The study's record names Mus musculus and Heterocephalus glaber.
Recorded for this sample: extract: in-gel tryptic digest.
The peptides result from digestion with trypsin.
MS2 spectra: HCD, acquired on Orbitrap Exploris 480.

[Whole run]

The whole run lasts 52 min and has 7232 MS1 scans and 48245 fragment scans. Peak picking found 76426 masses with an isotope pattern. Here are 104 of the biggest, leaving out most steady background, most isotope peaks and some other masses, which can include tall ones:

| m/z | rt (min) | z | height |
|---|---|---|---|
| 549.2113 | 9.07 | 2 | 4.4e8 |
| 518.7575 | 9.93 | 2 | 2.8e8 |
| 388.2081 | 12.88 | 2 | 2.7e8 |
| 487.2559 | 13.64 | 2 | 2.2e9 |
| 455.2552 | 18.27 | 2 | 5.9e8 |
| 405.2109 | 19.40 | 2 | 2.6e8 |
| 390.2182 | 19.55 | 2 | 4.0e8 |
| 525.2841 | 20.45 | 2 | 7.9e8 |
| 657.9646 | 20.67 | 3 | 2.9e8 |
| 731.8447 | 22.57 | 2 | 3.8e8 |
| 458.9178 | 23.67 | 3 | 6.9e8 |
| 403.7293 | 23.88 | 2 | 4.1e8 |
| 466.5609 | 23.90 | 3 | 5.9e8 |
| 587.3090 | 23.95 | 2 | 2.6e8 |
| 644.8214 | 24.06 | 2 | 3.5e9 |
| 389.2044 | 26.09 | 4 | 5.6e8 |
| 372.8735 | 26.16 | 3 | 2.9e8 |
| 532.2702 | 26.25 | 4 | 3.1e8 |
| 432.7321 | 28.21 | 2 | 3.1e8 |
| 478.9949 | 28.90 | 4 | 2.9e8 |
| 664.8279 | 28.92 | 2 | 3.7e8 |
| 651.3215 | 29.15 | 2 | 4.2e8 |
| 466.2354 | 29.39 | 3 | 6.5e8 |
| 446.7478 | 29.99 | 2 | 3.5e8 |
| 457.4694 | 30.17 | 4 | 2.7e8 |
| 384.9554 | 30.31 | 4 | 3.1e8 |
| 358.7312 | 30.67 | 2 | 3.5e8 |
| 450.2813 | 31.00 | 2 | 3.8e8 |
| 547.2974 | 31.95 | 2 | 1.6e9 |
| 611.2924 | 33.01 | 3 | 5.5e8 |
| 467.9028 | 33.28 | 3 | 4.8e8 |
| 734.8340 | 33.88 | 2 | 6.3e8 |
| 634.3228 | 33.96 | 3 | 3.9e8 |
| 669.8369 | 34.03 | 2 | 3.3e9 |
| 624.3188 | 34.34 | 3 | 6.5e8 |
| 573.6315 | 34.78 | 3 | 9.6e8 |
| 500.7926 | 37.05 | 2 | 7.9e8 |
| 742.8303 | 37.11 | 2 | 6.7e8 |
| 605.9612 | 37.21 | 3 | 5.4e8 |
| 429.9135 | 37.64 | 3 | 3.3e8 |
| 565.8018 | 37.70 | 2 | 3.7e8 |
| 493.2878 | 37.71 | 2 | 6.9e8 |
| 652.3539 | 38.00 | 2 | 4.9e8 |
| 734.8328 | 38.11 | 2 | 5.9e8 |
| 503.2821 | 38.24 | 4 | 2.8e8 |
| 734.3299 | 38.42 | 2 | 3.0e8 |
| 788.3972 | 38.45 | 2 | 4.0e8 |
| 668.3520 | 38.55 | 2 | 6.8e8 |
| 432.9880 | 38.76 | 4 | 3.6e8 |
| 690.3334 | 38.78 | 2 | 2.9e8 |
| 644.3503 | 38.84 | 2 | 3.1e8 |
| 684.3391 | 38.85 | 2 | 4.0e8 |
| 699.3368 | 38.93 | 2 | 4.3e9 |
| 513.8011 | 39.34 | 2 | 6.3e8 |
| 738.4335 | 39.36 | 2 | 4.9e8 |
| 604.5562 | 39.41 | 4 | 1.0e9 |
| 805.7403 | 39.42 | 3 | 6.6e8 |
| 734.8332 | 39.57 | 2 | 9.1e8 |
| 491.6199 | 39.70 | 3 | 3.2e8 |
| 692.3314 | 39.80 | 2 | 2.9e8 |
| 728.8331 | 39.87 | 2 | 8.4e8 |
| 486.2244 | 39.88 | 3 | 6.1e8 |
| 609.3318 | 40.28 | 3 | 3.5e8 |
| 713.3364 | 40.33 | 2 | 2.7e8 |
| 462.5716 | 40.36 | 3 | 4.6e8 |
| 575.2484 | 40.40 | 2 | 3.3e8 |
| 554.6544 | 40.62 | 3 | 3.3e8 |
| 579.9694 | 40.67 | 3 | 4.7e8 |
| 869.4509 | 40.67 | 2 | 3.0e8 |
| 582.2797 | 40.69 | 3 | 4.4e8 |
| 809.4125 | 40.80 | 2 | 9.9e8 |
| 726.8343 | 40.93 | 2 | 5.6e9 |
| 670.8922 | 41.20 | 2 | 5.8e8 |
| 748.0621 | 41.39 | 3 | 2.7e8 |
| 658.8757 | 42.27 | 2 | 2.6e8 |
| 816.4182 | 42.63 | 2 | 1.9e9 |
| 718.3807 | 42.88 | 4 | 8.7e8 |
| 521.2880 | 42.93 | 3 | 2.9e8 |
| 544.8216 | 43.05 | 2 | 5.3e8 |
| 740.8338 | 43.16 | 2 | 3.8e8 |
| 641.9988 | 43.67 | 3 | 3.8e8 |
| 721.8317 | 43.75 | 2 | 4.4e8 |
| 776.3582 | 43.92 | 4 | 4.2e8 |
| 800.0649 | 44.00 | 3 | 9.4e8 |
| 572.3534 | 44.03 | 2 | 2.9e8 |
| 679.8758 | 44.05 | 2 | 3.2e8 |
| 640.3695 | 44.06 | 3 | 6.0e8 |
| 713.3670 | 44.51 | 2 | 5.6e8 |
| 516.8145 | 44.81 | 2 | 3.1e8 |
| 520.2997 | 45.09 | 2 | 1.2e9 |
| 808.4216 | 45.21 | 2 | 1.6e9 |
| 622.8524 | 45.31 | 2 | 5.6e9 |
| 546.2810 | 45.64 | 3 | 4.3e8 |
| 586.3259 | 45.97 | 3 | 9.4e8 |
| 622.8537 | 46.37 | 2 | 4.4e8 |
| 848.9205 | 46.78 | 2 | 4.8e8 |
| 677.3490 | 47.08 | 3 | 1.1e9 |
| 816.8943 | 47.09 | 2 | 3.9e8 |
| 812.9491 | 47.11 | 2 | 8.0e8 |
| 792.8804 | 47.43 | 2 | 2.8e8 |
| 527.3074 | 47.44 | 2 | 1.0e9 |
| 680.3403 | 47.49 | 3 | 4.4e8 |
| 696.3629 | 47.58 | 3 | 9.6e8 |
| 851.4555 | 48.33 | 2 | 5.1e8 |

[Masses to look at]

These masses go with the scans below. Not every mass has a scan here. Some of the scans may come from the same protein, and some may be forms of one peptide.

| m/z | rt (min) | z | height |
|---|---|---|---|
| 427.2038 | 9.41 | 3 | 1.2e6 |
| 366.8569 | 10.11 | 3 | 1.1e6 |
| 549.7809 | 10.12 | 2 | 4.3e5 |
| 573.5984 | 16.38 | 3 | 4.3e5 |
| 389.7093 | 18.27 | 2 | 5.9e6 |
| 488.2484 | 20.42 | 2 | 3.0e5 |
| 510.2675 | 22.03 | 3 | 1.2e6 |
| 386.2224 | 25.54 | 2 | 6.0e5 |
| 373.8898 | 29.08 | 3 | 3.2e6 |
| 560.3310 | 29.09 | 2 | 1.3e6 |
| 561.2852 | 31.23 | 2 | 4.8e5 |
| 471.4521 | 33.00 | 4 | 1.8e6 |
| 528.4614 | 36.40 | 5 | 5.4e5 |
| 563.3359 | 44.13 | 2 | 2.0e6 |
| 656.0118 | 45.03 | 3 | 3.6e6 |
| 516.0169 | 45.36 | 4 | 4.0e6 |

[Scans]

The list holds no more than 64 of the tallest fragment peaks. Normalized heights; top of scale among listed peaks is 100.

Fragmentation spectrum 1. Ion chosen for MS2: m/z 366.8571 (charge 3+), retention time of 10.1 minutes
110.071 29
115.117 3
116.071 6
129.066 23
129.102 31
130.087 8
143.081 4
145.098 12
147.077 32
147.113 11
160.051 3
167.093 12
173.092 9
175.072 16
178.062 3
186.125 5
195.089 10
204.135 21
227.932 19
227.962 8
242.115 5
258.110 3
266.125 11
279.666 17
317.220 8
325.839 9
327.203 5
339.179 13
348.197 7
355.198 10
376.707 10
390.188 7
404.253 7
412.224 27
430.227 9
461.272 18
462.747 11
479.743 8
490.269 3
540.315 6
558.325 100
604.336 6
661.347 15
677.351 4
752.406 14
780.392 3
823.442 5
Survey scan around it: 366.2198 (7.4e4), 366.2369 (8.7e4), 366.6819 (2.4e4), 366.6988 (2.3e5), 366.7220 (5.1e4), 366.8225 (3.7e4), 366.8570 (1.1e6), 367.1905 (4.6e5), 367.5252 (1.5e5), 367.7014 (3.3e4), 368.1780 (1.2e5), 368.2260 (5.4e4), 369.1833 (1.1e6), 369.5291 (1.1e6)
Fragment ions: 147.11 (y1 +K) | 204.14 (y2 +G) | 317.22 (y3 +L) | 404.25 (y4 +S) | 461.27 (y5 +G) | 558.33 (y6 +P) | 279.67 (y6++) | 348.20 (y7++ +H) | 752.41 (y8 +G) | 376.71 (y8++) | 823.44 (y9 +A) | 412.22 (y9++) | 462.75 (y10++ +T) | 175.07 (b2 +SS) | 129.10 (y1-H2O) | 130.09 (y1-NH3) | 186.13 (y2-H2O) | 540.32 (y6-H2O) | 258.11 (b3-H2O) | 147.08 (a2) | 129.07 (internal-AG) | 145.10 (internal-TA-CO) | 167.09 (internal-GH-CO) | 173.09 (internal-TA) | 195.09 (internal-GH) | 242.12 (internal-PGS) | 266.13 (internal-AGH) | 355.20 (internal-PGSL) | 110.07 (H immonium)
Proposed peptide: SSTAGHPGSLGK
Probability: 99%
Source protein: Cell death regulator Aven (Aven, A0AAX6RP17, Heterocephalus glaber)

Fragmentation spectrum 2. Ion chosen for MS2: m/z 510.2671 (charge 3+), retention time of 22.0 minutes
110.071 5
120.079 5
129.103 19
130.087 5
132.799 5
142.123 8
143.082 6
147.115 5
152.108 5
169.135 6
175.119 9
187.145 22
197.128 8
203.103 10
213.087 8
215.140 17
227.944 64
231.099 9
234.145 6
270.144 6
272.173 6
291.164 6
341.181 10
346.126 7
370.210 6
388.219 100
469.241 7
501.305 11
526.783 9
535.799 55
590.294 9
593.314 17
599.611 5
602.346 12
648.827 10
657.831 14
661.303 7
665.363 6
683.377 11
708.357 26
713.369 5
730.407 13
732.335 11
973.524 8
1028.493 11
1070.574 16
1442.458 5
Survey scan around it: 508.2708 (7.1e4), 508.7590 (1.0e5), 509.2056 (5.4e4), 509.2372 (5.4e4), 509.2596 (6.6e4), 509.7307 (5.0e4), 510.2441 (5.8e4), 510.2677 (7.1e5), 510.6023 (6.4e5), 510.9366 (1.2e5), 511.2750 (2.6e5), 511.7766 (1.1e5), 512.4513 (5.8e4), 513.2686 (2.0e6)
Fragment ions: 147.12 (y1 +K) | 234.15 (y2 +S) | 291.16 (y3 +G) | 388.22 (y4 +P) | 501.31 (y5 +L) | 602.35 (y6 +T) | 730.41 (y7 +Q) | 973.52 (y9 +DK) | 1070.57 (y10 +P) | 535.80 (y10++) | 593.31 (y11++ +D) | 657.83 (y12++ +E) | 708.36 (y13++ +T) | 215.14 (b2 +LT) | 1028.49 (b9) | 129.10 (y1-H2O) | 130.09 (y1-NH3) | 370.21 (y4-H2O) | 526.78 (y10-H2O++) | 648.83 (y12-H2O++) | 197.13 (b2-H2O) | 187.15 (a2) | 203.10 (internal-TE-CO) | 213.09 (internal-DP) | 231.10 (internal-TE) | 341.18 (internal-PDK) | 346.13 (internal-TED) | 469.24 (internal-PDKQ) | 683.38 (internal-PDKQTL)
Proposed peptide: LTEDPDKQTLPGSK
Probability: 99%
Source protein: Nicotinate phosphoribosyltransferase (LOC101721764, A0AAX6QR82, Heterocephalus glaber)

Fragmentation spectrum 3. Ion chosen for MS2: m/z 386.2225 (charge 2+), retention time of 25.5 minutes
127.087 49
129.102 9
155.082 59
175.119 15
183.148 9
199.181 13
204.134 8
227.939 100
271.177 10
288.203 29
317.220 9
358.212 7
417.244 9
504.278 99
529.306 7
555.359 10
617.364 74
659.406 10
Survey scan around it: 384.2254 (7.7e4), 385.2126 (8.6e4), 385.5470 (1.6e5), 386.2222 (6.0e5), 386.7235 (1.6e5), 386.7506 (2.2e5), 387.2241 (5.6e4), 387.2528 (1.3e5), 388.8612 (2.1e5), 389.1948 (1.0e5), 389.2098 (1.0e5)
Fragment ions: 175.12 (y1 +R) | 288.20 (y2 +L) | 417.24 (y3 +E) | 504.28 (y4 +S) | 617.36 (y5 +I) | 155.08 (b2 +GP) | 271.18 (y2-NH3) | 127.09 (a2)
Proposed peptide: GPISELR
Probability: 85%
Source protein: Cell death regulator Aven (Aven, A0AAX6RP17, Heterocephalus glaber) (or a close relative)

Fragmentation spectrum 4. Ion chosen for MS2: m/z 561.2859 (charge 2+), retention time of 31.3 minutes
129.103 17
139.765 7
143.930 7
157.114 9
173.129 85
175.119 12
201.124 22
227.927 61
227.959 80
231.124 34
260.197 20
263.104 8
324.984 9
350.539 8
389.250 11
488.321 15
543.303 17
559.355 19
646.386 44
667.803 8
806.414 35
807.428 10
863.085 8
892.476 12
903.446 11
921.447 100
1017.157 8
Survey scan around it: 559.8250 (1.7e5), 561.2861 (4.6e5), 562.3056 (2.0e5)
Fragment ions: 175.12 (y1 +R) | 389.25 (y3 +TL) | 488.32 (y4 +V) | 559.36 (y5 +A) | 646.39 (y6 +S) | 806.41 (y7 +C(cam)) | 921.45 (y8 +D) | 201.12 (b2 +SL) | 903.45 (y8-H2O) | 173.13 (a2)
Proposed peptide: SLDC(cam)SAVTLR
Probability: 99%
Source protein: Nicotinate phosphoribosyltransferase (LOC101721764, A0AAX6QR82, Heterocephalus glaber)

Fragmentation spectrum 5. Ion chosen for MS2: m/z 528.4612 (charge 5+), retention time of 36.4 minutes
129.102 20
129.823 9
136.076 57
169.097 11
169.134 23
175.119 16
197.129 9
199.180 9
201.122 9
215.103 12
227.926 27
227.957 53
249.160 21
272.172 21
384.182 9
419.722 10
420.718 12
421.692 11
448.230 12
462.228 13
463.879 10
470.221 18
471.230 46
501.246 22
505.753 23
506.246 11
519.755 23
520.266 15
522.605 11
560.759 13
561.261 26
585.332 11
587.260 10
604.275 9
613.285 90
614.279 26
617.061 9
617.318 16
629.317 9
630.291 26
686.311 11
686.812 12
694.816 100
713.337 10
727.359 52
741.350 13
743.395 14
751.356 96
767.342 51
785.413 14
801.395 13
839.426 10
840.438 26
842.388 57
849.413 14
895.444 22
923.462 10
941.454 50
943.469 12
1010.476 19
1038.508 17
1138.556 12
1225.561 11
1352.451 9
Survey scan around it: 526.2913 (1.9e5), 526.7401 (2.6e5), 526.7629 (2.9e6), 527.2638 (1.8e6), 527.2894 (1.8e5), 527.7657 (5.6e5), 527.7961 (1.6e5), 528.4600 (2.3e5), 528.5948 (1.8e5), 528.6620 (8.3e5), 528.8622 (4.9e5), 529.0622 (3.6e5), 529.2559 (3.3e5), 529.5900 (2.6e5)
Fragment ions: 175.12 (y1 +R) | 501.25 (y3 +YY) | 630.29 (y4 +E) | 767.34 (y5 +H) | 384.18 (y5++) | 895.44 (y6 +K) | 448.23 (y6++) | 1010.48 (y7 +D) | 1225.56 (y9 +SQ) | 613.29 (y9++) | 694.82 (y10++ +Y) | 751.36 (y11++ +L) | 215.10 (b2 +VD) | 713.34 (b18+++) | 560.76 (y8-H2O++) | 561.26 (y8-NH3++) | 604.28 (y9-H2O++) | 686.31 (y10-NH3++) | 617.32 (b11-NH3++) | 136.08 (Y immonium) | 686.81 (y10-NH3++ isotope)
Proposed peptide: VDARPC(cam)IDPLLYSQDKHEYYR
Probability: 99%
Source protein: GDP-fucose protein O-fucosyltransferase 2 (Pofut2, Q8VHI3, Mus musculus)

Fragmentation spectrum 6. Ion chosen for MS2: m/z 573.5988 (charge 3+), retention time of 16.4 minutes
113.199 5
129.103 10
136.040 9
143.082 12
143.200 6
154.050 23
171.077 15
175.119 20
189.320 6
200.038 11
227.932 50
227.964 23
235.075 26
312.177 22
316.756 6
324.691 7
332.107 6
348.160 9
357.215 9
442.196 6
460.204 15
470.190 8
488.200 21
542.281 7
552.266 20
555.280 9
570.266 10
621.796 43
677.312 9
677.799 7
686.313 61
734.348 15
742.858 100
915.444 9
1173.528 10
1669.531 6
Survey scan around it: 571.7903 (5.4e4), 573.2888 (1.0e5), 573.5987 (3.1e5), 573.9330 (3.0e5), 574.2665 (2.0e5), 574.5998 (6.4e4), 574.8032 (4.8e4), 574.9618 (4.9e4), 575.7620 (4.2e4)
Fragment ions: 175.12 (y1 +R) | 312.18 (y2 +H) | 570.27 (y4 +EE) | 621.80 (y10++) | 686.31 (y11++ +E) | 742.86 (y12++ +L) | 235.08 (b2 +SM(ox)) | 348.16 (b3 +L) | 677.31 (y11-H2O++) | 677.80 (y11-NH3++) | 734.35 (y12-NH3++) | 171.08 (b2-CH4SO) | 552.27 (prec-CH4SO+++)
Proposed peptide: SM(ox)LESSNRLDEEHR
Probability: 90%
Source protein: Dystrobrevin alpha isoform 2 (DTNA, A0A0P6J3D5, Heterocephalus glaber)

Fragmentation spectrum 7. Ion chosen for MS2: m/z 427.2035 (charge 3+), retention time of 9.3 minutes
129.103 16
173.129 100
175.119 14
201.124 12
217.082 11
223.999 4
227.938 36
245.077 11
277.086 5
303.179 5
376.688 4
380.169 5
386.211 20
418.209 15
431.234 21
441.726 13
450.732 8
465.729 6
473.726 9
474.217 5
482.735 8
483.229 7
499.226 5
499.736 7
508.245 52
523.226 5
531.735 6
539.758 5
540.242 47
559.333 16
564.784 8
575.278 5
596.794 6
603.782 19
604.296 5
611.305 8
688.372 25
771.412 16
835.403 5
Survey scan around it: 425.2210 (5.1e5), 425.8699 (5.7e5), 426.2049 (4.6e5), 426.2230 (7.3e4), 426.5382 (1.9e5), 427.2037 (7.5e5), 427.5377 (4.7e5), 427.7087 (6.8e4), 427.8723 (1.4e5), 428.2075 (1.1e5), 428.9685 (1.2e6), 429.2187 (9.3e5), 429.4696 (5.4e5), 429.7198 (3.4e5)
Fragment ions: 175.12 (y1 +R) | 303.18 (y2 +Q) | 431.23 (y3 +Q) | 559.33 (y4 +K) | 688.37 (y5 +E) | 835.40 (y6 +M(ox)) | 418.21 (y6++) | 482.74 (y7++ +E) | 540.24 (y8++ +D) | 596.79 (y9++ +L) | 201.12 (b2 +SL) | 771.41 (y6-CH4SO) | 386.21 (y6-CH4SO++) | 450.73 (y7-CH4SO++) | 473.73 (y7-H2O++) | 474.22 (y7-NH3++) | 508.25 (y8-CH4SO++) | 531.74 (y8-NH3++) | 564.78 (y9-CH4SO++) | 173.13 (a2) | 217.08 (internal-DE-CO) | 245.08 (internal-DE) | 277.09 (internal-EM(ox))
Proposed peptide: SLDEM(ox)EKQQR
Probability: 99%
Source protein: Splicing factor, proline- and glutamine-rich (Sfpq, Q8VIJ6, Mus musculus)

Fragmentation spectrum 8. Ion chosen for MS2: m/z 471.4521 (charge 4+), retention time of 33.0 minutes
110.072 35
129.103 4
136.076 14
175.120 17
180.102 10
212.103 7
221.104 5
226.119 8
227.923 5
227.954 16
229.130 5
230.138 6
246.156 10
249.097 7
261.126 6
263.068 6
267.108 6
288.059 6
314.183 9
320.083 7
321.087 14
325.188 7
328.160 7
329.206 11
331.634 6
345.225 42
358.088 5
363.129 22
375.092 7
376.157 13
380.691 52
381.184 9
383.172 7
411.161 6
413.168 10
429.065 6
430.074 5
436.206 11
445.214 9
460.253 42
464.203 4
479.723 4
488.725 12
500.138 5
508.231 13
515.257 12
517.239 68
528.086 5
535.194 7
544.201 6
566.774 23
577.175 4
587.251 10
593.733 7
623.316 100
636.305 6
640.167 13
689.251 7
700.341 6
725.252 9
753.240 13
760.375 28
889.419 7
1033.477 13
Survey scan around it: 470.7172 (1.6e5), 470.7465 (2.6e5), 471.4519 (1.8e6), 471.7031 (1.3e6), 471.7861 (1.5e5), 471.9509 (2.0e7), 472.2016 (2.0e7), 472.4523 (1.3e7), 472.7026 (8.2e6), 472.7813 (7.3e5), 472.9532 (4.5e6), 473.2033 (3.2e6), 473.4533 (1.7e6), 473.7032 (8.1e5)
Fragment ions: no assignments
Proposed peptide: not identified

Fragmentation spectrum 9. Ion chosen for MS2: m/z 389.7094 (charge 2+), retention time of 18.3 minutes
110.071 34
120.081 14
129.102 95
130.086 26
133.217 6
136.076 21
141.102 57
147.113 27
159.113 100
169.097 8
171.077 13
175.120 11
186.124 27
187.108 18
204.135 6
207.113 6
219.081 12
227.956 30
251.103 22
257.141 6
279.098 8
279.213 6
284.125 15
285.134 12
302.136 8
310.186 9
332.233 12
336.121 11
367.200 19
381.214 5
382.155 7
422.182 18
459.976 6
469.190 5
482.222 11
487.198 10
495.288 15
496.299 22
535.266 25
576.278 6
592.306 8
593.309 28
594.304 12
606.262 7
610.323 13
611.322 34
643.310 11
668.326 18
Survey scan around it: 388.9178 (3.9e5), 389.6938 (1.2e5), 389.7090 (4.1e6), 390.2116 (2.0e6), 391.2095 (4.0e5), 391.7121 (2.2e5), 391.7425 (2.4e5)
Fragment ions: no assignments
Proposed peptide: no peptide assigned

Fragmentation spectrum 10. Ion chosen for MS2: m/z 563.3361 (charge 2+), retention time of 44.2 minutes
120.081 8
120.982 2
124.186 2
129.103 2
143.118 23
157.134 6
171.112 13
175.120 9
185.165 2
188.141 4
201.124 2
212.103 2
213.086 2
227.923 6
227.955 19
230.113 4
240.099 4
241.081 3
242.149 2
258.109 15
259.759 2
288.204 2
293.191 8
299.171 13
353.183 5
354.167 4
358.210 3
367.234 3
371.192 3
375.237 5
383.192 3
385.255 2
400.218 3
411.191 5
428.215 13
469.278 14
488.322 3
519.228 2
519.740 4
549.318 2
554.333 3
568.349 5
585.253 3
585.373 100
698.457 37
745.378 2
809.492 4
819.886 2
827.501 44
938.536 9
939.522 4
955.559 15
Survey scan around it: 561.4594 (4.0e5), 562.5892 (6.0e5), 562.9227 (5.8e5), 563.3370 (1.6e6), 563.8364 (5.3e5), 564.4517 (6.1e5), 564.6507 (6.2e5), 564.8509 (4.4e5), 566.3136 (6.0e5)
Fragment ions: 175.12 (y1 +R) | 288.20 (y2 +L) | 375.24 (y3 +S) | 488.32 (y4 +L) | 585.37 (y5 +P) | 293.19 (y5++) | 698.46 (y6 +L) | 827.50 (y7 +E) | 955.56 (y8 +Q) | 171.11 (b2 +GL) | 299.17 (b3 +Q) | 428.22 (b4 +E) | 358.21 (y3-NH3) | 568.35 (y5-NH3) | 809.49 (y7-H2O) | 938.54 (y8-NH3) | 469.28 (y8-H2O++) | 411.19 (b4-NH3) | 143.12 (a2) | 400.22 (a4) | 554.33 (prec-H2O++) | 201.12 (internal-LS) | 230.11 (internal-QE-CO) | 240.10 (internal-QE-H2O) | 242.15 (internal-LQ) | 258.11 (internal-QE) | 353.18 (internal-LQE-H2O) | 371.19 (internal-LQE)
Proposed peptide: GLQELPLSLR
Probability: 99%
Source protein: Cell death regulator Aven (Aven, A0AAX6RP17, Heterocephalus glaber)

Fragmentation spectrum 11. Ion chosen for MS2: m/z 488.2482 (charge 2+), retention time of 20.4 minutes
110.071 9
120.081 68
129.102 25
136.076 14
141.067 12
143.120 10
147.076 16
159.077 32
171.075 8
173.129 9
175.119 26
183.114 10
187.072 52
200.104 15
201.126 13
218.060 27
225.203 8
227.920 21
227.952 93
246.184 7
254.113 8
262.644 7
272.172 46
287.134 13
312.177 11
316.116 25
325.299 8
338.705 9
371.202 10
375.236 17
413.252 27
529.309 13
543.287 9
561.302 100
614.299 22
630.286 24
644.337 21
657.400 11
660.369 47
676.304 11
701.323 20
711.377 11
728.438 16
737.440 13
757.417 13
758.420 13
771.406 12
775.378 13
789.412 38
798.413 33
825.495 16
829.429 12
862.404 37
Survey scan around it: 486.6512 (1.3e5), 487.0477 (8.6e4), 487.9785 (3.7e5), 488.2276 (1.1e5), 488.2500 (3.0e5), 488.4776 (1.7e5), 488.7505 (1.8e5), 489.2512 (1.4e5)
Fragment ions: no assignments
Proposed peptide: none found
Several fragments fit a peptide of similar m/z: GEEVGELSR [z=2] - 175.12 (y1) | 187.07 (b2) | 316.12 (b3) | 375.24 (y3) | 561.30 (y5) | 660.37 (y6) | 789.41 (y7)

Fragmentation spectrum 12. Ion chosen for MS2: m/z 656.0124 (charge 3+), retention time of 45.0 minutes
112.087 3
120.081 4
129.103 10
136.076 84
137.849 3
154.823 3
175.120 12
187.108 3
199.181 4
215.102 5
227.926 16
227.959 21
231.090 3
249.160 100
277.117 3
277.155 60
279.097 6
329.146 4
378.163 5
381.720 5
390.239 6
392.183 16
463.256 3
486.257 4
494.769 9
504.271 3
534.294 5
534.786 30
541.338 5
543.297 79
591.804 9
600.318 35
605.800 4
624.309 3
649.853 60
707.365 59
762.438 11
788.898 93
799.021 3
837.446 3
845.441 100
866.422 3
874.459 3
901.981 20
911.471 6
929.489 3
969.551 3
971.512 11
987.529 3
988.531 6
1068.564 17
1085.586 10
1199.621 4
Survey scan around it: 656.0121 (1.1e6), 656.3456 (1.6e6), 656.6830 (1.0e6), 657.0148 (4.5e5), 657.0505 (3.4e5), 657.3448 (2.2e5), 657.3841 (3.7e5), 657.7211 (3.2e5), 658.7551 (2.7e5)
Fragment ions: 175.12 (y1 +R) | 762.44 (y6) | 381.72 (y6++) | 988.53 (y8 +PE) | 494.77 (y8++) | 1085.59 (y9 +P) | 543.30 (y9++) | 1199.62 (y10 +N) | 600.32 (y10++) | 649.85 (y11++ +V) | 707.37 (y12++ +D) | 788.90 (y13++ +Y) | 845.44 (y14++ +L) | 901.98 (y15++ +L) | 277.16 (b2 +YL) | 390.24 (b3 +L) | 874.46 (y7-NH3) | 971.51 (y8-NH3) | 486.26 (y8-NH3++) | 1068.56 (y9-NH3) | 534.29 (y9-H2O++) | 534.79 (y9-NH3++) | 591.80 (y10-NH3++) | 249.16 (a2) | 187.11 (internal-DV-CO) | 215.10 (internal-DV) | 279.10 (internal-YD) | 329.15 (internal-DVN) | 378.16 (internal-YDV) | 392.18 (internal-LYD) | 112.09 (R-NH3 immonium) | 120.08 (F immonium) | 136.08 (Y immonium)
Proposed peptide: YLLYDVNPPEGFNLRR
Probability: 99%
Source protein: GDP-fucose protein O-fucosyltransferase 2 (Pofut2, Q8VHI3, Mus musculus)

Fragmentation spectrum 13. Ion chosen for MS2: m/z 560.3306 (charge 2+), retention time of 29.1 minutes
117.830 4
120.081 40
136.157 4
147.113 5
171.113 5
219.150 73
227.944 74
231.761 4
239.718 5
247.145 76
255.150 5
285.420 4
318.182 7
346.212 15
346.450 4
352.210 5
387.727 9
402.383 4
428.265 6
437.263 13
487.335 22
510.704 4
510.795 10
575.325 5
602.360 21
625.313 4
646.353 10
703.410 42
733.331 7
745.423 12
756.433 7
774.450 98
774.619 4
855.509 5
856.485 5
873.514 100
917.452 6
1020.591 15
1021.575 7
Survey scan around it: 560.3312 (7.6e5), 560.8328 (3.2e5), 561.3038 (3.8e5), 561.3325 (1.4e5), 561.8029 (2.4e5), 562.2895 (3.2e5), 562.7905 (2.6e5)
Fragment ions: 147.11 (y1 +K) | 487.34 (y4 +AIR) | 602.36 (y5 +D) | 703.41 (y6 +T) | 352.21 (y6++) | 774.45 (y7 +A) | 387.73 (y7++) | 873.51 (y8 +V) | 437.26 (y8++) | 1020.59 (y9 +F) | 510.80 (y9++) | 247.15 (b2 +VF) | 346.21 (b3 +V) | 756.43 (y7-H2O) | 855.51 (y8-H2O) | 856.49 (y8-NH3) | 219.15 (a2) | 171.11 (internal-VA) | 318.18 (internal-FVA) | 120.08 (F immonium)
Proposed peptide: VFVATDAIRK
Probability: 99%
Source protein: GDP-fucose protein O-fucosyltransferase 2 (Pofut2, Q8VHI3, Mus musculus)

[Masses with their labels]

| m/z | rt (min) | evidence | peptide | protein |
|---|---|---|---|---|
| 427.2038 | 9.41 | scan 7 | SLDEM(ox)EKQQR | Sfpq |
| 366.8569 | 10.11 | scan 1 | SSTAGHPGSLGK | Aven |
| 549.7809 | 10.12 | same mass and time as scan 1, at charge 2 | SSTAGHPGSLGK | Aven |
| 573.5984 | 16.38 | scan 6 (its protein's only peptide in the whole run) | SM(ox)LESSNRLDEEHR | DTNA (rests on one peptide) |
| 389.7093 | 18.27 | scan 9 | unknown | - |
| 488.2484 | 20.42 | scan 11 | unknown | - |
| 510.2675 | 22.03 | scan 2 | LTEDPDKQTLPGSK | Nicotinate phosphoribosyltransferase (A0AAX6QR82) |
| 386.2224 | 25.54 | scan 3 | GPISELR | Aven (or a close relative) |
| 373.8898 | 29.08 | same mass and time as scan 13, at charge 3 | VFVATDAIRK | Pofut2 |
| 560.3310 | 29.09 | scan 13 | VFVATDAIRK | Pofut2 |
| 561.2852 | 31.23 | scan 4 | SLDC(cam)SAVTLR | Nicotinate phosphoribosyltransferase (A0AAX6QR82) |
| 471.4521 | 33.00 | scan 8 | unknown | - |
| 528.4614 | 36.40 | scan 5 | VDARPC(cam)IDPLLYSQDKHEYYR | Pofut2 |
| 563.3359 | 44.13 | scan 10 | GLQELPLSLR | Aven |
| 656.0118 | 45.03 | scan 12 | YLLYDVNPPEGFNLRR | Pofut2 |
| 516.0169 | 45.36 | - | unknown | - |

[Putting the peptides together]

- Scans 1, 3 and 10: 3 peptides of Cell death regulator Aven (Aven, A0AAX6RP17, Heterocephalus glaber). These scans cover residues 170-179 and 223-241 of its 347 residues. 1 of the peptides could also come from a close relative.
- Scans 2 and 4: 2 peptides of Nicotinate phosphoribosyltransferase (LOC101721764, A0AAX6QR82, Heterocephalus glaber). These scans cover residues 98-107 and 408-421 of its 549 residues.
- Scans 5, 12 and 13: 3 peptides of GDP-fucose protein O-fucosyltransferase 2 (Pofut2, Q8VHI3, Mus musculus). These scans cover residues 45-60, 156-176 and 328-337 of its 429 residues.